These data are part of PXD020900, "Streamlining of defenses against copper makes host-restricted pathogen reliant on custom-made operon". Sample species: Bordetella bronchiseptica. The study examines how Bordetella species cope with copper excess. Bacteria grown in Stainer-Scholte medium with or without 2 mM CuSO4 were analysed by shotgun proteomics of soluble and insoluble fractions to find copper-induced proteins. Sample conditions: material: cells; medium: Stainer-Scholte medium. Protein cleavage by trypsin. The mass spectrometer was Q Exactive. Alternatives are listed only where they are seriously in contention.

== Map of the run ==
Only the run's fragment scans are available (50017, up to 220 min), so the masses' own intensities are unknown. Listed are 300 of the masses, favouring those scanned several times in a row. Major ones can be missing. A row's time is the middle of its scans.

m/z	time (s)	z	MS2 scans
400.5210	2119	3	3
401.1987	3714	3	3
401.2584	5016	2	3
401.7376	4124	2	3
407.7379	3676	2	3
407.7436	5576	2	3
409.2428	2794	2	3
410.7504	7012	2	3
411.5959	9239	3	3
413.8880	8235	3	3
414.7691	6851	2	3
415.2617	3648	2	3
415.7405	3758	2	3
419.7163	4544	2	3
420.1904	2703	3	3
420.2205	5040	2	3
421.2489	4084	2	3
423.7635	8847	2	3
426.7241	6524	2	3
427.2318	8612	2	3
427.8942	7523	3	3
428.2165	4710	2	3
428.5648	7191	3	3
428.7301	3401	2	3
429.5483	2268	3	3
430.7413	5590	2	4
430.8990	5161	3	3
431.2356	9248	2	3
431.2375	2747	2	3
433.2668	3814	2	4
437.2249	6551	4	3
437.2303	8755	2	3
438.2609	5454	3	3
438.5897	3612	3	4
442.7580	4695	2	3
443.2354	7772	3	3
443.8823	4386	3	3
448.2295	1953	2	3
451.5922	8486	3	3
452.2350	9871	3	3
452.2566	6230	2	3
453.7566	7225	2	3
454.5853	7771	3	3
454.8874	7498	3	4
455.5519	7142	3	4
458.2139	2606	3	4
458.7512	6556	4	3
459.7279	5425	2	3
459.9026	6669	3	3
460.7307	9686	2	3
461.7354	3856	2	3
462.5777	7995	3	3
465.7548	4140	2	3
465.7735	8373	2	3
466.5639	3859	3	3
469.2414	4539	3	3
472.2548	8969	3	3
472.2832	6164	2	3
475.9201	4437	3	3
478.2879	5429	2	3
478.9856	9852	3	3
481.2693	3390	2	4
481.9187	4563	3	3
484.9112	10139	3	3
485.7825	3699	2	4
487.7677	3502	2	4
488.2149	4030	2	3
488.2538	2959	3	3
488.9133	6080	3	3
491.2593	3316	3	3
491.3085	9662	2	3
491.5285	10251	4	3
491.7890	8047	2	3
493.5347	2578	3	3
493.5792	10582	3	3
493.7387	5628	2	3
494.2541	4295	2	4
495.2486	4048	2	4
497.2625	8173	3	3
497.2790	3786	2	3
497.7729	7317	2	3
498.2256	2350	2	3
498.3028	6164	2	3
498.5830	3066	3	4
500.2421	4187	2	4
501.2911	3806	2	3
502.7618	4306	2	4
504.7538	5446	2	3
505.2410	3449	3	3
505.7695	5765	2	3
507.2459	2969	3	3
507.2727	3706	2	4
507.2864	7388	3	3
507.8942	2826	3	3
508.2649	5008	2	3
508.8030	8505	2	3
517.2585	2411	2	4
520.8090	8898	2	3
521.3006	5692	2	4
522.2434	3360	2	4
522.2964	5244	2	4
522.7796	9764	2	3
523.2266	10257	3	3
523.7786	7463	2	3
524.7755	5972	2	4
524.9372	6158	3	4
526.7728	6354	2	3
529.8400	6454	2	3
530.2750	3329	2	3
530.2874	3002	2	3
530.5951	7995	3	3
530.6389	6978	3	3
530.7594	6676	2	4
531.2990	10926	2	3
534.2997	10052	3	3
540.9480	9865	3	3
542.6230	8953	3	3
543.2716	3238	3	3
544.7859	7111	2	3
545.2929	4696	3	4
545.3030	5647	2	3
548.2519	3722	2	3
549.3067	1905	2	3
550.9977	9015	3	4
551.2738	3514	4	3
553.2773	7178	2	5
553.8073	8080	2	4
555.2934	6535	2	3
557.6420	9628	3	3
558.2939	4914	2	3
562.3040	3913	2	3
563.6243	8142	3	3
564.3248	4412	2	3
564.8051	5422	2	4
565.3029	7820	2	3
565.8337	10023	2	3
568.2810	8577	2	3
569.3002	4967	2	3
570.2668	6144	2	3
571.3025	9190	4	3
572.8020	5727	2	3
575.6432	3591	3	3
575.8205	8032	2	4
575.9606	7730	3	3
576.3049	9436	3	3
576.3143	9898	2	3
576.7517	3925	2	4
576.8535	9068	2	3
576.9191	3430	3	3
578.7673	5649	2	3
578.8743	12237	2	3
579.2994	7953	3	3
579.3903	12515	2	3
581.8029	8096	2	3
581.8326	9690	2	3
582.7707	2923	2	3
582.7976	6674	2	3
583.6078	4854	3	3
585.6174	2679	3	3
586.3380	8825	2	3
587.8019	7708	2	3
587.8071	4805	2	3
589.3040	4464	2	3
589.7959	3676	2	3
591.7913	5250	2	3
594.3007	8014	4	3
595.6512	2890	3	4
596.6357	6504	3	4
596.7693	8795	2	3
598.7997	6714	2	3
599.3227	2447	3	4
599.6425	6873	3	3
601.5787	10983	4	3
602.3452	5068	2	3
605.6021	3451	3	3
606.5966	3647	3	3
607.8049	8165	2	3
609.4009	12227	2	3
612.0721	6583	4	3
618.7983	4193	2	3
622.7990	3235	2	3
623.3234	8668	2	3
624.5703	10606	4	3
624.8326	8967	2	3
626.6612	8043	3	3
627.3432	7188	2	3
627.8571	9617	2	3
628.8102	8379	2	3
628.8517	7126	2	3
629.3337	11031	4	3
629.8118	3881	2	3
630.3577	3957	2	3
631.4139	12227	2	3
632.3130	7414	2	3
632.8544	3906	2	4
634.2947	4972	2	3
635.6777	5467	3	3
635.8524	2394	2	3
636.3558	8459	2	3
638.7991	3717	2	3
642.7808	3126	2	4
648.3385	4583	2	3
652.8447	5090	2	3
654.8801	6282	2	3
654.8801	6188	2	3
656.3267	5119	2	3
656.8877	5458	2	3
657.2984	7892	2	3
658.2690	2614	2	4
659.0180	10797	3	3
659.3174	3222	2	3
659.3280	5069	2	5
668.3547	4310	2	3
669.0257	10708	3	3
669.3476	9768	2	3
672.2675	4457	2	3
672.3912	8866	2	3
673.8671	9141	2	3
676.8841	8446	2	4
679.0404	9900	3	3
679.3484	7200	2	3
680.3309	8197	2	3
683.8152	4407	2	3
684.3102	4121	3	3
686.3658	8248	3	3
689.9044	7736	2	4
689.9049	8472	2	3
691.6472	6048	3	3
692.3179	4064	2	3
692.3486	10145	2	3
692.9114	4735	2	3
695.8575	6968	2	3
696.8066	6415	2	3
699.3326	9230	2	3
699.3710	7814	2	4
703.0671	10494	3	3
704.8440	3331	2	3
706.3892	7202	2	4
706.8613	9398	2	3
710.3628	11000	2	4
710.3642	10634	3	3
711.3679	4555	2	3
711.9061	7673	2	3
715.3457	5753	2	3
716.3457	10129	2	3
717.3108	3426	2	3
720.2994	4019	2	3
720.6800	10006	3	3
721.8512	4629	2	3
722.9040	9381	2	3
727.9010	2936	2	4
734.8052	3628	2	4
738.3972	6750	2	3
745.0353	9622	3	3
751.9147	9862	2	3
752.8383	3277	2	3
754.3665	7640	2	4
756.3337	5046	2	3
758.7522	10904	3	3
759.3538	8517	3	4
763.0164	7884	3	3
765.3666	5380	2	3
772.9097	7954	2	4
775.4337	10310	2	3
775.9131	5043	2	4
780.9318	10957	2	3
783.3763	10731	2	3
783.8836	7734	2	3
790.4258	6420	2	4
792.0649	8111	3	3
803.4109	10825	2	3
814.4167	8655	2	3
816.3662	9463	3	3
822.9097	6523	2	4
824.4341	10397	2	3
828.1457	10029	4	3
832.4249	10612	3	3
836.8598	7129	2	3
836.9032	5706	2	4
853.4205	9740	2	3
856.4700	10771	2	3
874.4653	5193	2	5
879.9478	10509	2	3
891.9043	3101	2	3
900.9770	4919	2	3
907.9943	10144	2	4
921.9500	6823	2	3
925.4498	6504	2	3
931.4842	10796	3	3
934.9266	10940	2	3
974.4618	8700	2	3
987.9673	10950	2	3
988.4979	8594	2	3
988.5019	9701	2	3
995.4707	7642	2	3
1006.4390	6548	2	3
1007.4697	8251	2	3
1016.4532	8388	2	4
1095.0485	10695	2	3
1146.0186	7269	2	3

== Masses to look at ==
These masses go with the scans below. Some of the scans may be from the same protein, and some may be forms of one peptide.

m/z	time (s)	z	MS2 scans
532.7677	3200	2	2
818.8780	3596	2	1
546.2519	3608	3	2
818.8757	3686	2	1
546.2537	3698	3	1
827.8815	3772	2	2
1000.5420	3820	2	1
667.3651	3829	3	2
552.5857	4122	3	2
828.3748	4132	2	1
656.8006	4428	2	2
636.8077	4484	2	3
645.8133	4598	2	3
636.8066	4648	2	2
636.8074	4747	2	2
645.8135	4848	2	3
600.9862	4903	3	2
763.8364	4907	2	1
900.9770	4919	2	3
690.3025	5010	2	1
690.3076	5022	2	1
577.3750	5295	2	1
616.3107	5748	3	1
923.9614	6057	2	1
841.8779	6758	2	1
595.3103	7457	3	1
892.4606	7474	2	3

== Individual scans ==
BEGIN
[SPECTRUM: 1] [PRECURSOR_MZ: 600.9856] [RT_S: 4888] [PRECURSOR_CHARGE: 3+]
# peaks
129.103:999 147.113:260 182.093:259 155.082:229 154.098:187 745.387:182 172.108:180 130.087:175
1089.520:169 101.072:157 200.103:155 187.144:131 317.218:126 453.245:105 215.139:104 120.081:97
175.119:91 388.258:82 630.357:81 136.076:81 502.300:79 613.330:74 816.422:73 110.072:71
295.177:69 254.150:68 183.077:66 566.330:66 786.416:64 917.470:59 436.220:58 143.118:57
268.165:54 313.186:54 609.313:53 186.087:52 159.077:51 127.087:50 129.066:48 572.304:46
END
Call: QAITGLKGDTADQNAGIK (near certain)
Protein: Chaperonin GroEL (groEL, Q7WNS4)
Peak labels:
- 101.072: a1+
- 129.066: internal AG
- 129.103: y1-H2O+
- 130.087: y1-NH3+
- 147.113: y1+
- 159.077: internal TG
- 172.108: a2+
- 182.093: b2-H2O+
- 183.077: b2-NH3+
- 186.087: internal NA
- 187.144: internal IT-CO
- 200.103: b2+
- 215.139: internal IT
- 295.177: b3-H2O+
- 313.186: b3+
- 317.218: y3+
- 388.258: y4+
- 453.245: b5-H2O+
- 502.300: y5+
- 566.330: b6-H2O+
- 609.313: y12++
- 613.330: y6-NH3+
- 630.357: y6+
- 745.387: y7+
- 816.422: y8+
- 917.470: y9+
- 1089.520: y11+

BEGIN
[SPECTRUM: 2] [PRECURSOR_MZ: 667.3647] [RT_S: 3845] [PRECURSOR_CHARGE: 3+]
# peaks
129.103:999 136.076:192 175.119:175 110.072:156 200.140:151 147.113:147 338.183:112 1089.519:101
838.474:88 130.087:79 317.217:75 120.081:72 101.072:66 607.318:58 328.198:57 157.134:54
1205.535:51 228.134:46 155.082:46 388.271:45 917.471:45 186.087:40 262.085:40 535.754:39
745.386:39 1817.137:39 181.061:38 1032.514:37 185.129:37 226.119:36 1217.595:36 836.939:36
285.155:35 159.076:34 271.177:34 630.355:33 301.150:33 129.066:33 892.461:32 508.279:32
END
Against scan 1, the neutral mass is about 199.14 Da heavier. The peaks in common include that scan's y1+, y3+, y6+, y7+, y9+ and y11+.
Call: AKQAITGLKGDTADQNAGIK (near certain)
Protein: Chaperonin GroEL (groEL, Q7WNS4)
Peak labels:
- 101.072: immonium Q
- 129.103: y1-H2O+
- 130.087: y1-NH3+
- 147.113: y1+
- 200.140: b2+
- 301.150: internal KGD
- 317.217: y3+
- 328.198: b3+
- 630.355: y6+
- 745.386: y7+
- 836.939: y17++
- 892.461: y18-NH3++
- 917.471: y9+
- 1089.519: y11+
- 1217.595: y12+

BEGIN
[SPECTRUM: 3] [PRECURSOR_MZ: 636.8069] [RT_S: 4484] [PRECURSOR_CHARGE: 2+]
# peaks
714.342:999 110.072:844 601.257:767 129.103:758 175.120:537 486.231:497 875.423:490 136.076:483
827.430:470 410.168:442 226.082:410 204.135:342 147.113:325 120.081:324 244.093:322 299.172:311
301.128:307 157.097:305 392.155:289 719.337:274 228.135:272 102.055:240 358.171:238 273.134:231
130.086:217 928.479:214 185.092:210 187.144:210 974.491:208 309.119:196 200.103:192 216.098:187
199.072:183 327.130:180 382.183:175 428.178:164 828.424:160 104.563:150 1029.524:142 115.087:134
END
Call: ENTTIIDGAGD[Dehydrated]GK (very likely)
Protein: Chaperonin GroEL (groEL, Q7WNS4)
Peak labels:
- 102.055: a1+
- 129.103: y1-H2O+
- 130.086: y1-NH3+
- 147.113: y1+
- 204.135: y2+
- 216.098: a2+
- 226.082: b2-H2O+
- 244.093: b2+
- 327.130: b3-H2O+
- 358.171: y4+
- 428.178: b4-H2O+
- 486.231: y6+
- 601.257: y7+
- 714.342: y8+
- 827.430: y9+
- 928.479: y10+
- 1029.524: y11+

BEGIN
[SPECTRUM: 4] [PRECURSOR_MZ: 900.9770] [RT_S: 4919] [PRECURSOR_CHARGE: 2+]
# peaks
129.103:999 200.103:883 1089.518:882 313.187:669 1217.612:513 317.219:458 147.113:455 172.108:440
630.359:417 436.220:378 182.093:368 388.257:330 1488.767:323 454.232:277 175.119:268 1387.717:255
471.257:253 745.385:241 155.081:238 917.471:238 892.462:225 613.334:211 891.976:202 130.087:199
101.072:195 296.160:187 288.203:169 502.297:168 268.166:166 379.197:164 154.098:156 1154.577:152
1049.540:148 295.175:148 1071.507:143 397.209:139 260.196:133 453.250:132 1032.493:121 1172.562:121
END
Same neutral mass as scan 1, in a different charge state. The peaks in common include that scan's y1+, y3+, y4+, y5+, y6+, y7+, y9+ and y11+.
Call: QAITGLKGDTADQNAGIK (near certain)
Protein: Chaperonin GroEL (groEL, Q7WNS4)
Peak labels:
- 101.072: a1+
- 129.103: y1-H2O+
- 130.087: y1-NH3+
- 147.113: y1+
- 172.108: a2+
- 182.093: b2-H2O+
- 200.103: b2+
- 260.196: y2+
- 295.175: b3-H2O+
- 296.160: b3-NH3+
- 313.187: b3+
- 317.219: y3+
- 388.257: y4+
- 397.209: b4-NH3+
- 453.250: b5-H2O+
- 454.232: b5-NH3+
- 471.257: b5+
- 502.297: y5+
- 613.334: y6-NH3+
- 630.359: y6+
- 745.385: y7+
- 891.976: prec-H2O++
- 892.462: prec-NH3++
- 917.471: y9+
- 1032.493: y10+
- 1071.507: y11-H2O+
- 1089.518: y11+
- 1154.577: b12-NH3+
- 1217.612: y12+
- 1387.717: y14+
- 1488.767: y15+

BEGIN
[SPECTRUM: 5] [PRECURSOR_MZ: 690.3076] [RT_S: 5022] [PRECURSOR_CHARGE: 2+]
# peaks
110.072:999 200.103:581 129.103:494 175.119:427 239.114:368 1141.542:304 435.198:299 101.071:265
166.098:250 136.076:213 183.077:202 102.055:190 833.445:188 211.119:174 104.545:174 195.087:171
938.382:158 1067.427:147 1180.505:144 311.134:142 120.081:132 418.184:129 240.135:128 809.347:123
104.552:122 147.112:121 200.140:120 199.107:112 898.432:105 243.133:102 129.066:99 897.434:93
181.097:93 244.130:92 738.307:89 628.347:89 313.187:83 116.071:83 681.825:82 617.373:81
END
Call: AQIEEATSDYD[Dehydrated]R (very likely)
Protein: Chaperonin GroEL (groEL, Q7WNS4)
Peak labels:
- 101.071: immonium Q
- 102.055: immonium E
- 136.076: immonium Y
- 175.119: y1+
- 183.077: b2-NH3+
- 200.103: b2+
- 313.187: b3+
- 435.198: y3+
- 738.307: y6+
- 809.347: y7+
- 938.382: y8+
- 1067.427: y9+
- 1180.505: y10+

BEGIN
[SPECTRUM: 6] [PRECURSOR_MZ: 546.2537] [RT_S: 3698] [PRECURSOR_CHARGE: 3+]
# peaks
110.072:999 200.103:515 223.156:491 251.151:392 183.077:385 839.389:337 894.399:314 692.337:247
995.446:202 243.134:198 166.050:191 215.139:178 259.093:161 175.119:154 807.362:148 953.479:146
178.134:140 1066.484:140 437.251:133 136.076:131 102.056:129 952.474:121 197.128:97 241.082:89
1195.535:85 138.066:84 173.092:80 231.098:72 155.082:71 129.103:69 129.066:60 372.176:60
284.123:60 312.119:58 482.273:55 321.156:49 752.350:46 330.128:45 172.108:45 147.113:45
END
Relative to scan 5, this peptide measures about 257.14 Da heavier. Shared peaks include that scan's b2+. Moved by the same mass: scan 5's y3+ to 692.337 (y5+ here), y6+ to 995.446 (y8+ here), y7+ to 1066.484 (y9+ here), y8+ to 1195.535 (y10+ here).
Call: AQIEEATSDYD[Dehydrated]REK (likely) / AQIEEATSDYDRE[Dehydrated]K (long shot)
The fragments leave the site open.
Protein: Chaperonin GroEL (groEL, Q7WNS4)
Peak labels (top candidate):
- 102.056: immonium E
- 129.103: y1-H2O+
- 136.076: immonium Y
- 147.113: y1+
- 172.108: a2+
- 183.077: b2-NH3+
- 200.103: b2+
- 312.119: internal EEA-H2O
- 330.128: internal EEA
- 372.176: internal IEE
- 692.337: y5+
- 807.362: y6+
- 894.399: y7+
- 995.446: y8+
- 1066.484: y9+
- 1195.535: y10+

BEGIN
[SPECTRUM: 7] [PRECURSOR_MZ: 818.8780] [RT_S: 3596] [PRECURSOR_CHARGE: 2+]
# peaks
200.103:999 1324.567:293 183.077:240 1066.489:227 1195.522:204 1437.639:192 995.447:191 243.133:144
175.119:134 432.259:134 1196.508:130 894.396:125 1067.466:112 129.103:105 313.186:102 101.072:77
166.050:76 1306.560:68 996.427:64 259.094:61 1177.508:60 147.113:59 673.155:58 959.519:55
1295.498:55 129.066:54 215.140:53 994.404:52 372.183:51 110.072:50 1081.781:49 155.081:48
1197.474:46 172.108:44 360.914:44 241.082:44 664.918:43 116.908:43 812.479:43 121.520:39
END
Call: AQIEEATSD[Dehydrated]YDREK (toss-up) / AQIEEATSDYD[Dehydrated]REK (toss-up)
The fragments leave the site open.
Protein: Chaperonin GroEL (groEL, Q7WNS4)
Peak labels (top candidate):
- 101.072: immonium Q
- 129.103: y1-H2O+
- 147.113: y1+
- 172.108: a2+
- 183.077: b2-NH3+
- 200.103: b2+
- 215.140: internal IE-CO
- 241.082: internal EE-H2O
- 243.133: internal IE
- 259.094: internal EE
- 313.186: b3+
- 432.259: y3+
- 894.396: y7+
- 995.447: y8+
- 1066.489: y9+
- 1177.508: y10-H2O+
- 1195.522: y10+
- 1306.560: y11-H2O+
- 1324.567: y11+
- 1437.639: y12+

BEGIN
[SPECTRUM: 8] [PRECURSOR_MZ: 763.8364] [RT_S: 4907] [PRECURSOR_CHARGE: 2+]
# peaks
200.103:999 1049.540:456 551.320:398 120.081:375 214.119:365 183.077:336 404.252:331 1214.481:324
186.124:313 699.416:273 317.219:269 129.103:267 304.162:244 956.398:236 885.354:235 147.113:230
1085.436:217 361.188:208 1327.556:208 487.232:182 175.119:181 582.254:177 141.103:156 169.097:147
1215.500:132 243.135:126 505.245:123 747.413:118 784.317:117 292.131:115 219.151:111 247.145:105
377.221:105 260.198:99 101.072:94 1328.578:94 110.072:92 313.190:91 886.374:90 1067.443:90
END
Relative to scan 5, this peptide measures about 147.06 Da heavier. Recurring here: that scan's b2+ and b3+. Shifted by that mass: scan 5's y3+ to 582.254 (y4+ here), y6+ to 885.354 (y7+ here), y7+ to 956.398 (y8+ here), y8+ to 1085.436 (y9+ here), y9+ to 1214.481 (y10+ here).
Call: AQIEEATSDYDRE (near certain)
Protein: Chaperonin GroEL (groEL, Q7WNS4)
Peak labels:
- 101.072: immonium Q
- 183.077: b2-NH3+
- 200.103: b2+
- 304.162: y2+
- 313.190: b3+
- 582.254: y4+
- 784.317: y6+
- 885.354: y7+
- 956.398: y8+
- 1067.443: y9-H2O+
- 1085.436: y9+
- 1214.481: y10+
- 1327.556: y11+

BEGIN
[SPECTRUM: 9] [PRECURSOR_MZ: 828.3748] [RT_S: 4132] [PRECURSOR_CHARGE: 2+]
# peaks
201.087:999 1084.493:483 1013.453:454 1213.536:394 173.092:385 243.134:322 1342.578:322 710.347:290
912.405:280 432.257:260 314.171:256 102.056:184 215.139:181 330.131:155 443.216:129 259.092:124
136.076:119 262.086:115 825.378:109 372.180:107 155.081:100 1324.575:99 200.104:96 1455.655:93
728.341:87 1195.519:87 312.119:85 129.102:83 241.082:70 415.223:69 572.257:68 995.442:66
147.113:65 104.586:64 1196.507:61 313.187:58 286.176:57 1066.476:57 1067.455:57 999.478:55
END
Call: AQ[Deamidated]IEEATSDYDREK (near certain)
Protein: Chaperonin GroEL (groEL, Q7WNS4)
Peak labels:
- 102.056: immonium E
- 129.102: y1-H2O+
- 136.076: immonium Y
- 147.113: y1+
- 173.092: a2+
- 201.087: b2+
- 215.139: internal Q[Deamidated]I-CO
- 241.082: internal EE-H2O
- 243.134: internal Q[Deamidated]I
- 259.092: internal EE
- 286.176: a3+
- 312.119: internal EEA-H2O
- 314.171: b3+
- 330.131: internal EEA
- 372.180: internal Q[Deamidated]IE
- 432.257: y3+
- 443.216: b4+
- 572.257: b5+
- 710.347: y5+
- 728.341: y12++
- 825.378: y6+
- 912.405: y7+
- 995.442: y8-H2O+
- 1013.453: y8+
- 1066.476: y9-H2O+
- 1084.493: y9+
- 1195.519: y10-H2O+
- 1196.507: y10-NH3+
- 1213.536: y10+
- 1324.575: y11-H2O+
- 1342.578: y11+
- 1455.655: y12+

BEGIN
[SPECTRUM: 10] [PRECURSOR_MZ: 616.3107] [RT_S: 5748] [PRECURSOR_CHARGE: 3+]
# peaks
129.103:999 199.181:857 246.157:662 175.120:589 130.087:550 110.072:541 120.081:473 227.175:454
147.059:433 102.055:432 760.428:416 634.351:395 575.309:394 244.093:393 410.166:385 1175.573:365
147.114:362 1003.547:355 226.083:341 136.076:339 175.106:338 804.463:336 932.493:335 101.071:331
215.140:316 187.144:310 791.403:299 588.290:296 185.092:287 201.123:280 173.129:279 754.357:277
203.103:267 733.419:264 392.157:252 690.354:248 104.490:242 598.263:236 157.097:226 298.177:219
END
Against scan 3, the neutral mass is about 574.31 Da heavier. Recurring here: that scan's b2+. Moved by the same mass: that scan's y4+ to 932.493 (y9+ here), y7+ to 1175.573 (y12+ here).
Call: ENTTIIDGAGDGKSIEAR (very likely)
Protein: Chaperonin GroEL (groEL, Q7WNS4)
Peak labels:
- 102.055: a1+
- 175.120: y1+
- 226.083: b2-H2O+
- 244.093: b2+
- 246.157: y2+
- 575.309: y5+
- 588.290: y12++
- 760.428: y7+
- 932.493: y9+
- 1175.573: y12+

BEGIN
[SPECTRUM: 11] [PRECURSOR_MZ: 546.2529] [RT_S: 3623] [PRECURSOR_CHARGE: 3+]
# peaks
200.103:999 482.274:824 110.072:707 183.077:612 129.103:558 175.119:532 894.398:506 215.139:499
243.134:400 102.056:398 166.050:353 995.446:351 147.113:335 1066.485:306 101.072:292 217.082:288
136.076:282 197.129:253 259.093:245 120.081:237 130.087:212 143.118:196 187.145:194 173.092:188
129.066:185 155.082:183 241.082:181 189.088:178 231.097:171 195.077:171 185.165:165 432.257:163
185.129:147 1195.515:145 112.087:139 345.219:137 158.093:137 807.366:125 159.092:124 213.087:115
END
Call: AQIEEATSD[Dehydrated]YDREK (toss-up) / AQIEEATSDYD[Dehydrated]REK (toss-up)
The fragments leave the site open.
Protein: Chaperonin GroEL (groEL, Q7WNS4)
Peak labels (top candidate):
- 101.072: immonium Q
- 102.056: immonium E
- 112.087: immonium R-NH3
- 129.103: y1-H2O+
- 130.087: y1-NH3+
- 136.076: immonium Y
- 147.113: y1+
- 183.077: b2-NH3+
- 200.103: b2+
- 432.257: y3+
- 807.366: y6+
- 894.398: y7+
- 995.446: y8+
- 1066.485: y9+

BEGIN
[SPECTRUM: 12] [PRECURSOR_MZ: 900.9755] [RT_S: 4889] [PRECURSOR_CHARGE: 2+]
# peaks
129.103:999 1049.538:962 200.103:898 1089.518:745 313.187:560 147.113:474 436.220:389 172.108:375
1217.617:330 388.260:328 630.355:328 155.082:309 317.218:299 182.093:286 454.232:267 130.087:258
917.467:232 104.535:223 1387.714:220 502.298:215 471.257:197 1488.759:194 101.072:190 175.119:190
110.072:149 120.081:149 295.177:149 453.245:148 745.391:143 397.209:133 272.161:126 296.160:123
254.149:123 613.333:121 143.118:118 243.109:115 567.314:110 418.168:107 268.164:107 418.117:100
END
Same neutral mass as scan 1, in a different charge state and at about the same time. The peaks in common include that scan's y1+, y3+, y4+, y5+, y6+, y7+, y9+ and y11+.
Call: QAITGLKGDTADQNAGIK (near certain)
Protein: Chaperonin GroEL (groEL, Q7WNS4)
Peak labels:
- 101.072: a1+
- 129.103: y1-H2O+
- 130.087: y1-NH3+
- 147.113: y1+
- 172.108: a2+
- 182.093: b2-H2O+
- 200.103: b2+
- 243.109: internal QN
- 254.149: internal ITG-H2O
- 272.161: internal ITG
- 295.177: b3-H2O+
- 296.160: b3-NH3+
- 313.187: b3+
- 317.218: y3+
- 388.260: y4+
- 397.209: b4-NH3+
- 453.245: b5-H2O+
- 454.232: b5-NH3+
- 471.257: b5+
- 502.298: y5+
- 567.314: b6-NH3+
- 613.333: y6-NH3+
- 630.355: y6+
- 745.391: y7+
- 917.467: y9+
- 1089.518: y11+
- 1217.617: y12+
- 1387.714: y14+
- 1488.759: y15+

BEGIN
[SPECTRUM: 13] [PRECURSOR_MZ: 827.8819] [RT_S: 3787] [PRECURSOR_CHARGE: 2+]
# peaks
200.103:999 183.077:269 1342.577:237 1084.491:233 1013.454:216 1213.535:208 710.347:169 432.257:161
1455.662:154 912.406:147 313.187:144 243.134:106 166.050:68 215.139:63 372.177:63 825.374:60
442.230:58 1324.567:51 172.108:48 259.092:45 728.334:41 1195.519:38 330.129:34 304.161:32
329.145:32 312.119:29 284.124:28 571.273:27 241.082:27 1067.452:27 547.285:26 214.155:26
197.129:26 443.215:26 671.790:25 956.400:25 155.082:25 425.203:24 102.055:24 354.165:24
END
Relative to scan 9, this peptide measures about 0.99 Da lighter. The peaks in common include scan 9's y6+, y7+, y8+, y9+, y10+, y11+, y12+ and y12++. Shifted by that mass: scan 9's b2+ to 200.103, b3+ to 313.187, b4+ to 442.230, b5+ to 571.273.
Call: AQIEEATSDYDREK (near certain)
Protein: Chaperonin GroEL (groEL, Q7WNS4)
Peak labels:
- 102.055: immonium E
- 172.108: a2+
- 183.077: b2-NH3+
- 200.103: b2+
- 215.139: internal IE-CO
- 241.082: internal EE-H2O
- 243.134: internal IE
- 259.092: internal EE
- 312.119: internal EEA-H2O
- 313.187: b3+
- 330.129: internal EEA
- 354.165: internal IEE-H2O
- 372.177: internal IEE
- 425.203: b4-NH3+
- 432.257: y3+
- 442.230: b4+
- 443.215: internal IEEA
- 547.285: y4+
- 571.273: b5+
- 671.790: y11++
- 710.347: y5+
- 728.334: y12++
- 825.374: y6+
- 912.406: y7+
- 1013.454: y8+
- 1084.491: y9+
- 1195.519: y10-H2O+
- 1213.535: y10+
- 1324.567: y11-H2O+
- 1342.577: y11+
- 1455.662: y12+

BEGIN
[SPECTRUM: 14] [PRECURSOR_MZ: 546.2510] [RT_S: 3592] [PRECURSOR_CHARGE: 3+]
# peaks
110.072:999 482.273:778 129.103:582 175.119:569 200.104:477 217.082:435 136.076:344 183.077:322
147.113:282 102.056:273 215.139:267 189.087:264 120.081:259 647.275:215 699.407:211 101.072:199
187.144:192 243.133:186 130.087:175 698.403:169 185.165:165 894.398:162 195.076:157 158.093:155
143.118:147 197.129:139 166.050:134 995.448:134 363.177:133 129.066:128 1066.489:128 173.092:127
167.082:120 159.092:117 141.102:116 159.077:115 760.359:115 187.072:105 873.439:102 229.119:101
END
Call: AQIEEATSD[Dehydrated]YDREK (long shot) / AQIEEATSDYD[Dehydrated]REK (long shot)
The fragments leave the site open.
Protein: Chaperonin GroEL (groEL, Q7WNS4), if the peptide is right
Peak labels (top candidate):
- 101.072: immonium Q
- 102.056: immonium E
- 129.103: y1-H2O+
- 130.087: y1-NH3+
- 136.076: immonium Y
- 147.113: y1+
- 183.077: b2-NH3+
- 200.104: b2+
- 894.398: y7+
- 995.448: y8+
- 1066.489: y9+

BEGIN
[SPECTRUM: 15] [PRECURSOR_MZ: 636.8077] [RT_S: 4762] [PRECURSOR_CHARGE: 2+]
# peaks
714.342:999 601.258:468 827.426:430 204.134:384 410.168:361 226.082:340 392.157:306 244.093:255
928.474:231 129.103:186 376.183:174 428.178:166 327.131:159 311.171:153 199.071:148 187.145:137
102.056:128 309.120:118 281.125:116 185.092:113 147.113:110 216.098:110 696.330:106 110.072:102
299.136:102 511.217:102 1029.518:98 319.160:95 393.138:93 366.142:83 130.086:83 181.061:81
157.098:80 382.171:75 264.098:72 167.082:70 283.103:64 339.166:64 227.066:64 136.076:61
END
Same precursor as scan 3, but 5 min later. A modification may sit on another residue here, which would move the fragments between the two sites. Recurring here: scan 3's b2+, y1+, y2+, y7+, y8+, y9+, y10+ and y11+.
Call: ENTTIID[Dehydrated]GAGDGK (very likely)
Protein: Chaperonin GroEL (groEL, Q7WNS4)
Peak labels:
- 102.056: a1+
- 129.103: y1-H2O+
- 130.086: y1-NH3+
- 147.113: y1+
- 204.134: y2+
- 216.098: a2+
- 226.082: b2-H2O+
- 227.066: b2-NH3+
- 244.093: b2+
- 283.103: internal D[Dehydrated]GAG
- 319.160: y3+
- 327.131: b3-H2O+
- 339.166: internal ID[Dehydrated]GA
- 376.183: y4+
- 428.178: b4-H2O+
- 601.258: y7+
- 696.330: y8-H2O+
- 714.342: y8+
- 827.426: y9+
- 928.474: y10+
- 1029.518: y11+

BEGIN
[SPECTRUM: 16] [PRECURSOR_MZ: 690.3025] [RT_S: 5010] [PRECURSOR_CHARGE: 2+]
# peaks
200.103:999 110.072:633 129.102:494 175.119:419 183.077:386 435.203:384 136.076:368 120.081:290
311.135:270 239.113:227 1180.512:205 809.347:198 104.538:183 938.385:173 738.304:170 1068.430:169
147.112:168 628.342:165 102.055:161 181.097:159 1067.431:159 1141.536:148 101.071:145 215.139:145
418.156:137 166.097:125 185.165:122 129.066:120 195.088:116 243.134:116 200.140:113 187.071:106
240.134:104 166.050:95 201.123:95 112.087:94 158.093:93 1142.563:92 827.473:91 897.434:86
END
The same precursor as scan 5 and at about the same time. The peaks in common include that scan's b2+, y1+, y3+, y6+, y7+, y8+, y9+ and y10+.
Call: AQIEEATSDYD[Dehydrated]R (very likely)
Protein: Chaperonin GroEL (groEL, Q7WNS4)
Peak labels:
- 101.071: immonium Q
- 102.055: immonium E
- 112.087: immonium R-NH3
- 136.076: immonium Y
- 158.093: y1-NH3+
- 175.119: y1+
- 183.077: b2-NH3+
- 200.103: b2+
- 215.139: internal IE-CO
- 243.134: internal IE
- 435.203: y3+
- 738.304: y6+
- 809.347: y7+
- 938.385: y8+
- 1067.431: y9+
- 1068.430: y9+ isotope
- 1180.512: y10+

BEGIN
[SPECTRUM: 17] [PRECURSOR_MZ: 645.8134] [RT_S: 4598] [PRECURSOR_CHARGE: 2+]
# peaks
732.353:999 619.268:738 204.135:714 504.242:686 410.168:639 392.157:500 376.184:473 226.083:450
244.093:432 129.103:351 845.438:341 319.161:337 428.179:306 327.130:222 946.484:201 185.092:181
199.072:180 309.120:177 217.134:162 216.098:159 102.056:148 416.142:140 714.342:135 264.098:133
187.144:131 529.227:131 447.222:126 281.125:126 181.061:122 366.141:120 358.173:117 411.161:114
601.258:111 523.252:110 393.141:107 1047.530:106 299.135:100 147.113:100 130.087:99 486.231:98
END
Compared with scan 15, this peptide measures about 18.01 Da heavier. Shared peaks include that scan's b2+, y1+, y2+, y3+ and y4+. Shifted by that mass: scan 15's y7+ to 619.268, y8+ to 732.353, y9+ to 845.438, y10+ to 946.484, y11+ to 1047.530.
Call: ENTTIIDGAGDGK (near certain)
Protein: Chaperonin GroEL (groEL, Q7WNS4)
Peak labels:
- 102.056: a1+
- 129.103: y1-H2O+
- 130.087: y1-NH3+
- 147.113: y1+
- 204.135: y2+
- 216.098: a2+
- 226.083: b2-H2O+
- 244.093: b2+
- 319.161: y3+
- 327.130: b3-H2O+
- 358.173: y4-H2O+
- 376.184: y4+
- 428.179: b4-H2O+
- 447.222: y5+
- 486.231: y6-H2O+
- 504.242: y6+
- 601.258: y7-H2O+
- 619.268: y7+
- 714.342: y8-H2O+
- 732.353: y8+
- 845.438: y9+
- 946.484: y10+
- 1047.530: y11+

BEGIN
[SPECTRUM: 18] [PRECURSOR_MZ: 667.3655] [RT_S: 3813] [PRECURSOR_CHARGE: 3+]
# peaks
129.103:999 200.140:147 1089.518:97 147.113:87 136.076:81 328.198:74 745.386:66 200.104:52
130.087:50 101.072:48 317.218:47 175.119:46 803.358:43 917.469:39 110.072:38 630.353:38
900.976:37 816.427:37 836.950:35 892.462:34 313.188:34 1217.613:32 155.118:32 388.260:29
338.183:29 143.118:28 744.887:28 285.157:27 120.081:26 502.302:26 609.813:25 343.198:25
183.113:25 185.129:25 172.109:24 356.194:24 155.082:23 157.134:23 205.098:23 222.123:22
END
Same precursor as scan 2. The peaks in common include that scan's y1+, y3+, y6+, y7+, y9+, y11+, y12+ and y17++.
Call: AKQAITGLKGDTADQNAGIK (near certain)
Protein: Chaperonin GroEL (groEL, Q7WNS4)
Peak labels:
- 101.072: immonium Q
- 129.103: y1-H2O+
- 130.087: y1-NH3+
- 147.113: y1+
- 183.113: b2-NH3+
- 200.140: b2+
- 313.188: internal QAI
- 317.218: y3+
- 328.198: b3+
- 343.198: internal AITG
- 356.194: internal NAGI
- 388.260: y4+
- 502.302: y5+
- 630.353: y6+
- 744.887: y15++
- 745.386: y7+
- 816.427: y8+
- 836.950: y17++
- 892.462: y18-NH3++
- 900.976: y18++
- 917.469: y9+
- 1089.518: y11+
- 1217.613: y12+

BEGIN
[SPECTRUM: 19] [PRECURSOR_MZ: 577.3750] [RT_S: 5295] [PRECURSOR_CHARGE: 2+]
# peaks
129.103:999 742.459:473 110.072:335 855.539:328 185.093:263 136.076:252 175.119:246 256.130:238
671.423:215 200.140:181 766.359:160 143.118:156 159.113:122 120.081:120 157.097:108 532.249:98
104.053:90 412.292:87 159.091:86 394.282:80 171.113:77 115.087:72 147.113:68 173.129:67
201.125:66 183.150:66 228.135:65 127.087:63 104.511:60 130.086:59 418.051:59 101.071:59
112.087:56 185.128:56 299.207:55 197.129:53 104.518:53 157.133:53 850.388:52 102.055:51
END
Call: VAKLAGGVAVIR (very likely)
Protein: Chaperonin GroEL (groEL, Q7WNS4)
Peak labels:
- 112.087: immonium R-NH3
- 143.118: a2+
- 171.113: b2+
- 175.119: y1+
- 228.135: internal GVA
- 299.207: b3+
- 394.282: b4-H2O+
- 412.292: b4+
- 671.423: y7+
- 742.459: y8+
- 855.539: y9+

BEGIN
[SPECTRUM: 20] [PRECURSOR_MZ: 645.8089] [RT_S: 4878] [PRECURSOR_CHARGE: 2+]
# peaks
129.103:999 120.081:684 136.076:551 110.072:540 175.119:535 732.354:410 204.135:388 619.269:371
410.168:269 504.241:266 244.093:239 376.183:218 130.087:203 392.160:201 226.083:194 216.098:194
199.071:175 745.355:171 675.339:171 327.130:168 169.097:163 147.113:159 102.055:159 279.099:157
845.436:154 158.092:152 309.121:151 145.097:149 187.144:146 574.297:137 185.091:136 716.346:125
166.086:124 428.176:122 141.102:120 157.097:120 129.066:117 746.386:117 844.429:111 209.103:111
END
The same precursor as scan 17, but 5 min later. Shared peaks include that scan's b2+, y1+, y2+, y4+, y6+, y7+, y8+ and y9+.
Call: ENTTIIDGAGDGK (near certain)
Protein: Chaperonin GroEL (groEL, Q7WNS4)
Peak labels:
- 102.055: a1+
- 129.103: y1-H2O+
- 130.087: y1-NH3+
- 147.113: y1+
- 204.135: y2+
- 216.098: a2+
- 226.083: b2-H2O+
- 244.093: b2+
- 327.130: b3-H2O+
- 376.183: y4+
- 428.176: b4-H2O+
- 504.241: y6+
- 619.269: y7+
- 732.354: y8+
- 845.436: y9+

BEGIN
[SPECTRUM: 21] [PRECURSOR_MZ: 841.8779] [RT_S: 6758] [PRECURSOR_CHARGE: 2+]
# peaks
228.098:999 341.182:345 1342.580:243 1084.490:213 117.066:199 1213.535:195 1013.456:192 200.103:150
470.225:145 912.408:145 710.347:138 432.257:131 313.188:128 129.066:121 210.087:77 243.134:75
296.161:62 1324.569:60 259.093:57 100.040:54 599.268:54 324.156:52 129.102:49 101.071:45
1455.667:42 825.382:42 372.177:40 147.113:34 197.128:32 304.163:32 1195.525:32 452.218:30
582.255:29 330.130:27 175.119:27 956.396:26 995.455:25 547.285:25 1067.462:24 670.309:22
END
Against scan 13, the neutral mass is about 27.99 Da heavier. Shared peaks include scan 13's y5+, y6+, y7+, y8+, y9+, y10+, y11+ and y12+. Moved by the same mass: scan 13's b2+ to 228.098, b3+ to 341.182, b4+ to 470.225, b5+ to 599.268.
Call: [Formyl]-AQIEEATSDYDREK (very likely)
Protein: Chaperonin GroEL (groEL, Q7WNS4)
Peak labels:
- 100.040: b1+
- 101.071: immonium Q
- 129.102: y1-H2O+
- 147.113: y1+
- 200.103: a2+
- 210.087: b2-H2O+
- 228.098: b2+
- 243.134: internal IE
- 259.093: internal EE
- 313.188: a3+
- 324.156: b3-NH3+
- 330.130: internal EEA
- 341.182: b3+
- 372.177: internal IEE
- 432.257: y3+
- 452.218: b4-H2O+
- 470.225: b4+
- 547.285: y4+
- 599.268: b5+
- 670.309: b6+
- 710.347: y5+
- 825.382: y6+
- 912.408: y7+
- 1013.456: y8+
- 1067.462: y9-NH3+
- 1084.490: y9+
- 1195.525: y10-H2O+
- 1213.535: y10+
- 1324.569: y11-H2O+
- 1342.580: y11+
- 1455.667: y12+

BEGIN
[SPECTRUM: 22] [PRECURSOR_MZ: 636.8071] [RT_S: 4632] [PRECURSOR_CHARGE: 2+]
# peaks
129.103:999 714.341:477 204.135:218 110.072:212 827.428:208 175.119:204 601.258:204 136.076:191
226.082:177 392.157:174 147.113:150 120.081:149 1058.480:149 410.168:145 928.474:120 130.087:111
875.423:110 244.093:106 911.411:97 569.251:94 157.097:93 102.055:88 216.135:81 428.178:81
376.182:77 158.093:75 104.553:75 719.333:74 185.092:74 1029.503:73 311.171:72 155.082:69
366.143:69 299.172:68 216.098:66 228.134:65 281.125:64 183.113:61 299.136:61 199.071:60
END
The same precursor as scan 3, but 2 min later. A modification may sit on another residue here, which would move the fragments between the two sites. The peaks in common include that scan's b2+, y1+, y2+, y7+, y8+, y9+ and y10+.
Call: ENTTIID[Dehydrated]GAGDGK (likely)
Protein: Chaperonin GroEL (groEL, Q7WNS4), if the peptide is right
Peak labels:
- 102.055: a1+
- 129.103: y1-H2O+
- 130.087: y1-NH3+
- 147.113: y1+
- 204.135: y2+
- 216.098: a2+
- 226.082: b2-H2O+
- 244.093: b2+
- 376.182: y4+
- 428.178: b4-H2O+
- 601.258: y7+
- 714.341: y8+
- 827.428: y9+
- 928.474: y10+

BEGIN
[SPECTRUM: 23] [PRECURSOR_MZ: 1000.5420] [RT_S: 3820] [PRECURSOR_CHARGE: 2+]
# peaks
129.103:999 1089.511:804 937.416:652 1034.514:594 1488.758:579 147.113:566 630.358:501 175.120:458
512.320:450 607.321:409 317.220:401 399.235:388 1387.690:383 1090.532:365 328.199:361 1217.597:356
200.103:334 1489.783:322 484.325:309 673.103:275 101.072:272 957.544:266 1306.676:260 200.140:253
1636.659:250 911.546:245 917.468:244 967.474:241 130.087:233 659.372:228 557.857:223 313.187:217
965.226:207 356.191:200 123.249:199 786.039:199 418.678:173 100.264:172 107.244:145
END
The same neutral mass as scan 2, in a different charge state and at about the same time. The peaks in common include scan 2's b2+, b3+, y1+, y3+, y6+, y9+ and y11+.
Call: AKQAITGLKGDTADQNAGIK (near certain)
Protein: Chaperonin GroEL (groEL, Q7WNS4)
Peak labels:
- 101.072: immonium Q
- 129.103: y1-H2O+
- 130.087: y1-NH3+
- 147.113: y1+
- 200.140: b2+
- 313.187: internal QAI
- 317.220: y3+
- 328.199: b3+
- 356.191: internal NAGI
- 399.235: b4+
- 484.325: a5+
- 512.320: b5+
- 630.358: y6+
- 917.468: y9+
- 1089.511: y11+
- 1488.758: y15+

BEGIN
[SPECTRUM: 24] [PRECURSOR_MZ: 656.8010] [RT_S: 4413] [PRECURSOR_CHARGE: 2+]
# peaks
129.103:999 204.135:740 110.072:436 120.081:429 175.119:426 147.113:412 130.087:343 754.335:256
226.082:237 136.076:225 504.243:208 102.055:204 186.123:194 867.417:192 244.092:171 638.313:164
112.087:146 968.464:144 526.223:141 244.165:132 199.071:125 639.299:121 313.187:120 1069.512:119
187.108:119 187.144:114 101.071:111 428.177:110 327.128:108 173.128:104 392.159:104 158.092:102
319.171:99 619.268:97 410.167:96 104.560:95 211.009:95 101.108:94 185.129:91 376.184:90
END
Relative to scan 17, the neutral mass is about 21.98 Da heavier. The peaks in common include scan 17's b2+, y1+, y2+, y4+ and y6+. Moved by the same mass: that scan's y8+ to 754.335, y9+ to 867.417, y10+ to 968.464, y11+ to 1069.512.
Call: ENTTIIDGAGDGK with a sodium ion in place of a proton (+21.982 Da) (unlocalised) (very likely)
Protein: Chaperonin GroEL (groEL, Q7WNS4)
Peak labels:
- 101.108: immonium K
- 102.055: a1+
- 129.103: y1-H2O+
- 130.087: y1-NH3+
- 147.113: y1+
- 186.123: y2-H2O+
- 187.108: y2-NH3+
- 204.135: y2+
- 226.082: b2-H2O+
- 244.092: b2+
- 327.128: b3-H2O+
- 376.184: y4+
- 428.177: b4-H2O+
- 504.243: y6+
- 754.335: y8+
- 867.417: y9+
- 968.464: y10+
- 1069.512: y11+

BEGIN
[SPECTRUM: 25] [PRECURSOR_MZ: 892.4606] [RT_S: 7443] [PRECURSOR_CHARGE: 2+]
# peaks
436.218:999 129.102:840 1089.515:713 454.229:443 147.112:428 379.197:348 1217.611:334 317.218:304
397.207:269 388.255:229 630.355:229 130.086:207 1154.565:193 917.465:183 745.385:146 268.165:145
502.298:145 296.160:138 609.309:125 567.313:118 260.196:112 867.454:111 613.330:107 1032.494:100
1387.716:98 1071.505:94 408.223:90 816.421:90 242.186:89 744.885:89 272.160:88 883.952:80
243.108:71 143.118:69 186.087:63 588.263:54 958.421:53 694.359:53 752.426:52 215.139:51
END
Relative to scan 1, the neutral mass is about 17.03 Da lighter. Recurring here: scan 1's y4+, y5+, y6+, y7+, y8+, y9+, y11+ and y12++. Shifted by that mass: that scan's b3+ to 296.160.
Call: [Gln->pyro-Glu]-QAITGLKGDTADQNAGIK (near certain)
Protein: Chaperonin GroEL (groEL, Q7WNS4)
Peak labels:
- 129.102: y1-H2O+
- 130.086: y1-NH3+
- 147.112: y1+
- 186.087: internal NA
- 215.139: internal IT
- 242.186: y2-H2O+
- 243.108: internal QN
- 260.196: y2+
- 268.165: a3+
- 272.160: internal ITG
- 296.160: b3+
- 317.218: y3+
- 379.197: b4-H2O+
- 388.255: y4+
- 397.207: b4+
- 436.218: b5-H2O+
- 454.229: b5+
- 502.298: y5+
- 567.313: b6+
- 609.309: y12++
- 613.330: y6-NH3+
- 630.355: y6+
- 694.359: y14++
- 744.885: y15++
- 745.385: y7+
- 752.426: b8+
- 816.421: y8+
- 867.454: b9+
- 883.952: prec-NH3++
- 917.465: y9+
- 1032.494: y10+
- 1071.505: y11-H2O+
- 1089.515: y11+
- 1154.565: b12+
- 1217.611: y12+
- 1387.716: y14+

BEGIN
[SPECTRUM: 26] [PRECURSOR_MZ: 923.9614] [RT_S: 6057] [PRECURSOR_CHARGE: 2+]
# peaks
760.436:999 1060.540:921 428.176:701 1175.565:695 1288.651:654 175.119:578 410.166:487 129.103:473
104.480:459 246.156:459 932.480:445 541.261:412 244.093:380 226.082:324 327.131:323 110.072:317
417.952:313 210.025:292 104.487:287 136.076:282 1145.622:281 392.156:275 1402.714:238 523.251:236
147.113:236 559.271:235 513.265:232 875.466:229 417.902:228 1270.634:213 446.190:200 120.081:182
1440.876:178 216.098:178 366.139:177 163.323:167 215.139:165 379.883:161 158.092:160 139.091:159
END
The same neutral mass as scan 10, at another charge, but 5 min later. Shared peaks include that scan's b2+, y1+, y2+, y7+, y9+ and y12+.
Call: ENTTIIDGAGDGKSIEAR (near certain)
Protein: Chaperonin GroEL (groEL, Q7WNS4)
Peak labels:
- 158.092: y1-NH3+
- 175.119: y1+
- 215.139: internal TI
- 216.098: a2+
- 226.082: b2-H2O+
- 244.093: b2+
- 246.156: y2+
- 327.131: b3-H2O+
- 428.176: b4-H2O+
- 446.190: b4+
- 541.261: b5-H2O+
- 559.271: b5+
- 760.436: y7+
- 875.466: y8+
- 932.480: y9+
- 1060.540: y11+
- 1175.565: y12+
- 1270.634: y13-H2O+
- 1288.651: y13+

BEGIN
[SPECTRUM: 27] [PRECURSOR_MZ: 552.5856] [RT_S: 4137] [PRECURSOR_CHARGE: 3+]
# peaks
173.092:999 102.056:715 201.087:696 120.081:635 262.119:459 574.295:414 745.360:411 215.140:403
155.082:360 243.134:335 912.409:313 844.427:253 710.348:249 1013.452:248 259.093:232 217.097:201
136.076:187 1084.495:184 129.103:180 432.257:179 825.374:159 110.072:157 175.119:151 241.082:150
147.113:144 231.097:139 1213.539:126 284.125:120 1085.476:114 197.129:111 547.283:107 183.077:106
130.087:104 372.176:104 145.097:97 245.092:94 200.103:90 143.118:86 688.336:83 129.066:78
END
The same neutral mass as scan 9, at another charge and at about the same time. Recurring here: that scan's y1+, y3+, y5+, y6+, y7+, y8+, y9+ and y10+.
Call: AQ[Deamidated]IEEATSDYDREK (very likely) / AQIEEATSDYDREK isolated at M+1 (long shot)
A deamidated peptide is hard to tell from a heavier isotope of the unmodified one.
Protein: Chaperonin GroEL (groEL, Q7WNS4)
Peak labels (top candidate):
- 102.056: immonium E
- 129.103: y1-H2O+
- 130.087: y1-NH3+
- 136.076: immonium Y
- 147.113: y1+
- 173.092: a2+
- 183.077: b2-H2O+
- 201.087: b2+
- 372.176: internal Q[Deamidated]IE
- 432.257: y3+
- 547.283: y4+
- 710.348: y5+
- 825.374: y6+
- 912.409: y7+
- 1013.452: y8+
- 1084.495: y9+
- 1213.539: y10+

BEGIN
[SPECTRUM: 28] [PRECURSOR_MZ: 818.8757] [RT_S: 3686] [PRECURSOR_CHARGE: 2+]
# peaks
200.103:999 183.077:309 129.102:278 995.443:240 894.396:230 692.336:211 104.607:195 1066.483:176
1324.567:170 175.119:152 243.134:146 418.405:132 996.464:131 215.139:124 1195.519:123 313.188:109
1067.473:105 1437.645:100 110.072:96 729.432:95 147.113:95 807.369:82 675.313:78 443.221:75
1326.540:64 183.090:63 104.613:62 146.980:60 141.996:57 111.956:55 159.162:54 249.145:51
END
Against scan 13, this peptide measures about 18.01 Da lighter. Shared peaks include scan 13's b2+ and b3+. Shifted by that mass: scan 13's y5+ to 692.336, y6+ to 807.369, y7+ to 894.396, y8+ to 995.443, y9+ to 1066.483.
Call: AQIEEATSDYD[Dehydrated]REK (likely) / AQIEEATSDYDRE[Dehydrated]K (long shot)
The fragments leave the site open.
Protein: Chaperonin GroEL (groEL, Q7WNS4)
Peak labels (top candidate):
- 129.102: y1-H2O+
- 147.113: y1+
- 183.077: b2-NH3+
- 200.103: b2+
- 215.139: internal IE-CO
- 243.134: internal IE
- 313.188: b3+
- 675.313: y5-NH3+
- 692.336: y5+
- 807.369: y6+
- 894.396: y7+
- 995.443: y8+
- 1066.483: y9+
- 1195.519: y10+
- 1324.567: y11+
- 1437.645: y12+

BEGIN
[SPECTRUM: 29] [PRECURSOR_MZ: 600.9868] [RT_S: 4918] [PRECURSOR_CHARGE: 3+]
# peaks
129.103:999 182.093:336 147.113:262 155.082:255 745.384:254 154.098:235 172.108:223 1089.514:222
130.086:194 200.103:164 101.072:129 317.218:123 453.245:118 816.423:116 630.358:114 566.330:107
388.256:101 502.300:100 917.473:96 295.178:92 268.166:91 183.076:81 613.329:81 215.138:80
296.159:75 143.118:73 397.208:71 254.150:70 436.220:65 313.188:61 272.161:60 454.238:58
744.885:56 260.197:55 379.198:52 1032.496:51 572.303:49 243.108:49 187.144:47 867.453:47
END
Same neutral mass as scan 4, in a different charge state and at about the same time. Recurring here: scan 4's y3+, y4+, y5+, y6+, y7+, y9+, y10+ and y11+.
Call: QAITGLKGDTADQNAGIK (near certain)
Protein: Chaperonin GroEL (groEL, Q7WNS4)
Peak labels:
- 101.072: a1+
- 129.103: y1-H2O+
- 130.086: y1-NH3+
- 147.113: y1+
- 172.108: a2+
- 182.093: b2-H2O+
- 183.076: b2-NH3+
- 187.144: internal IT-CO
- 200.103: b2+
- 215.138: internal IT
- 243.108: internal QN
- 254.150: internal ITG-H2O
- 260.197: y2+
- 272.161: internal ITG
- 295.178: b3-H2O+
- 296.159: b3-NH3+
- 313.188: b3+
- 317.218: y3+
- 388.256: y4+
- 397.208: b4-NH3+
- 453.245: b5-H2O+
- 502.300: y5+
- 566.330: b6-H2O+
- 613.329: y6-NH3+
- 630.358: y6+
- 744.885: y15++
- 745.384: y7+
- 816.423: y8+
- 867.453: b9-NH3+
- 917.473: y9+
- 1032.496: y10+
- 1089.514: y11+

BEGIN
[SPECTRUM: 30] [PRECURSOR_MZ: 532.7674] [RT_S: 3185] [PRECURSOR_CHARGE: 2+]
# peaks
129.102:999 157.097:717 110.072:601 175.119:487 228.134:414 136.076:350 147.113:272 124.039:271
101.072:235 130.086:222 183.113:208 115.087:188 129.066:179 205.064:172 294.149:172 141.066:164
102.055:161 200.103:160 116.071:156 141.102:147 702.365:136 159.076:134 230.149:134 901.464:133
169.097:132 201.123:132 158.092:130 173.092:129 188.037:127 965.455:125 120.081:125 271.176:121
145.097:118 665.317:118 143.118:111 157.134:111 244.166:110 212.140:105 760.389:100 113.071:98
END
Call: VGAATEVE[Methyl]M[Oxidation]K (toss-up) / VGAATE[Methyl]VEM[Oxidation]K (toss-up)
The fragments leave the site open.
Protein: Chaperonin GroEL (groEL, Q7WNS4)
Peak labels (top candidate):
- 102.055: immonium E
- 129.102: a2+
- 130.086: y1-NH3+
- 147.113: y1+
- 157.097: b2+
- 200.103: internal GAA
- 228.134: b3+
- 230.149: y2-CH4SO+
- 294.149: y2+
- 665.317: y5+
- 702.365: y6-CH4SO+
- 901.464: y9-CH4SO+
- 965.455: y9+

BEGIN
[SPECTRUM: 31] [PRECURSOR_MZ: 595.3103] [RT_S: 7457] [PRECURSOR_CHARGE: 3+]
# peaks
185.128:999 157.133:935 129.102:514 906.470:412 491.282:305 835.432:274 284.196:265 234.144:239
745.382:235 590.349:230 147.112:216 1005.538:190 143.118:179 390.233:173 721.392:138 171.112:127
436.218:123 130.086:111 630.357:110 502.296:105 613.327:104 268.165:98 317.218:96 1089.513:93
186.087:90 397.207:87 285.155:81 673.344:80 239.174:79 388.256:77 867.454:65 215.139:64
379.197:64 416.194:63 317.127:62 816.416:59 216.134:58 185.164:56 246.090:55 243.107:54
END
The same neutral mass as scan 25, in a different charge state and at about the same time. The peaks in common include scan 25's y1+, y3+, y4+, y5+, y6+, y7+, y8+ and y11+.
Call: [Gln->pyro-Glu]-QAITGLKGDTADQNAGIK (near certain)
Protein: Chaperonin GroEL (groEL, Q7WNS4)
Peak labels:
- 129.102: y1-H2O+
- 130.086: y1-NH3+
- 147.112: y1+
- 243.107: internal NAG
- 268.165: a3+
- 317.218: y3+
- 379.197: b4-H2O+
- 388.256: y4+
- 397.207: b4+
- 436.218: b5-H2O+
- 502.296: y5+
- 613.327: y6-NH3+
- 630.357: y6+
- 745.382: y7+
- 816.416: y8+
- 867.454: b9+
- 1089.513: y11+
Apparently also in the isolation window: ALVANMVTGVSK (2+), giving b2+ 185.128, y2+ 234.144, b3+ 284.196, y4+ 390.233, y5+ 491.282, y6+ 590.349, y7+ 721.392, y8+ 835.432, y9+ 906.470, y10+ 1005.538

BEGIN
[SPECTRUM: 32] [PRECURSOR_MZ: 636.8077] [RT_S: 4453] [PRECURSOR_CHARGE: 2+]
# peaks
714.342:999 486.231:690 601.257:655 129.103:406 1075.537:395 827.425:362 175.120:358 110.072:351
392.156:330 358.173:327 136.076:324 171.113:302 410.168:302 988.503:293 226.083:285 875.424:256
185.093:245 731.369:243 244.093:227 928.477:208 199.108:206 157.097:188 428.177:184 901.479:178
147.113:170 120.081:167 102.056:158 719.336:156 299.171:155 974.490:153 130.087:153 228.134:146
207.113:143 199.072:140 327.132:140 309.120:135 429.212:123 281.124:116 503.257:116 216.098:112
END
Same precursor as scan 15, but 5 min earlier. A modification may sit on another residue here, which would move the fragments between the two sites. Recurring here: scan 15's b2+, y1+, y7+, y8+, y9+ and y10+.
Call: ENTTIIDGAGD[Dehydrated]GK (very likely)
Protein: Chaperonin GroEL (groEL, Q7WNS4)
Peak labels:
- 102.056: a1+
- 129.103: y1-H2O+
- 130.087: y1-NH3+
- 147.113: y1+
- 216.098: a2+
- 226.083: b2-H2O+
- 244.093: b2+
- 327.132: b3-H2O+
- 358.173: y4+
- 428.177: b4-H2O+
- 429.212: y5+
- 486.231: y6+
- 601.257: y7+
- 714.342: y8+
- 827.425: y9+
- 928.477: y10+

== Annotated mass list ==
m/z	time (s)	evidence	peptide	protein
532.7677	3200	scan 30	VGAATEVE[Methyl]M[Oxidation]K (site uncertain)	groEL
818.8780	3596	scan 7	AQIEEATSD[Dehydrated]YDREK (site uncertain)	groEL
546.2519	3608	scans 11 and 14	AQIEEATSD[Dehydrated]YDREK (site uncertain)	groEL
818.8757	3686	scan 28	AQIEEATSDYD[Dehydrated]REK (site uncertain)	groEL
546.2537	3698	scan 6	AQIEEATSDYD[Dehydrated]REK (site uncertain)	groEL
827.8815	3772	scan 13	AQIEEATSDYDREK	groEL
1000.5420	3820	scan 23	AKQAITGLKGDTADQNAGIK	groEL
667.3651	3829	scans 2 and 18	AKQAITGLKGDTADQNAGIK	groEL
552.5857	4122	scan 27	AQ[Deamidated]IEEATSDYDREK	groEL
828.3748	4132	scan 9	AQ[Deamidated]IEEATSDYDREK	groEL
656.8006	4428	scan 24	ENTTIIDGAGDGK with a sodium ion in place of a proton (+21.982 Da) (unlocalised)	groEL
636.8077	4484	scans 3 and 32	ENTTIIDGAGD[Dehydrated]GK	groEL
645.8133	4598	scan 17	ENTTIIDGAGDGK	groEL
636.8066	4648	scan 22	ENTTIID[Dehydrated]GAGDGK (uncertain)	groEL, if the peptide is right
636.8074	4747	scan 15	ENTTIID[Dehydrated]GAGDGK	groEL
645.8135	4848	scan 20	ENTTIIDGAGDGK	groEL
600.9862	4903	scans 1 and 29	QAITGLKGDTADQNAGIK	groEL
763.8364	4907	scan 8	AQIEEATSDYDRE	groEL
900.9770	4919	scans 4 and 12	QAITGLKGDTADQNAGIK	groEL
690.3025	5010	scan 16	AQIEEATSDYD[Dehydrated]R	groEL
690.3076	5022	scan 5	AQIEEATSDYD[Dehydrated]R	groEL
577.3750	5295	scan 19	VAKLAGGVAVIR	groEL
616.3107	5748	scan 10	ENTTIIDGAGDGKSIEAR	groEL
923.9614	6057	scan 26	ENTTIIDGAGDGKSIEAR	groEL
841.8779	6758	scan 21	[Formyl]-AQIEEATSDYDREK	groEL
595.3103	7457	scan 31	[Gln->pyro-Glu]-QAITGLKGDTADQNAGIK	groEL
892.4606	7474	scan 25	[Gln->pyro-Glu]-QAITGLKGDTADQNAGIK	groEL

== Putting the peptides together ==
- Scans 1, 2, 3, 4, 5, 6, 7, 8, 9, 10, 11, 12, 13, 15, 16, 17, 18, 19, 20, 21, 23, 24, 25, 26, 27, 28, 29, 30, 31 and 32: 9 peptides of Chaperonin GroEL (groEL, Q7WNS4). These scans cover residues 328-345, 351-364, 369-390 and 422-441 of its 547 residues. Scans 14 and 22 may belong here too.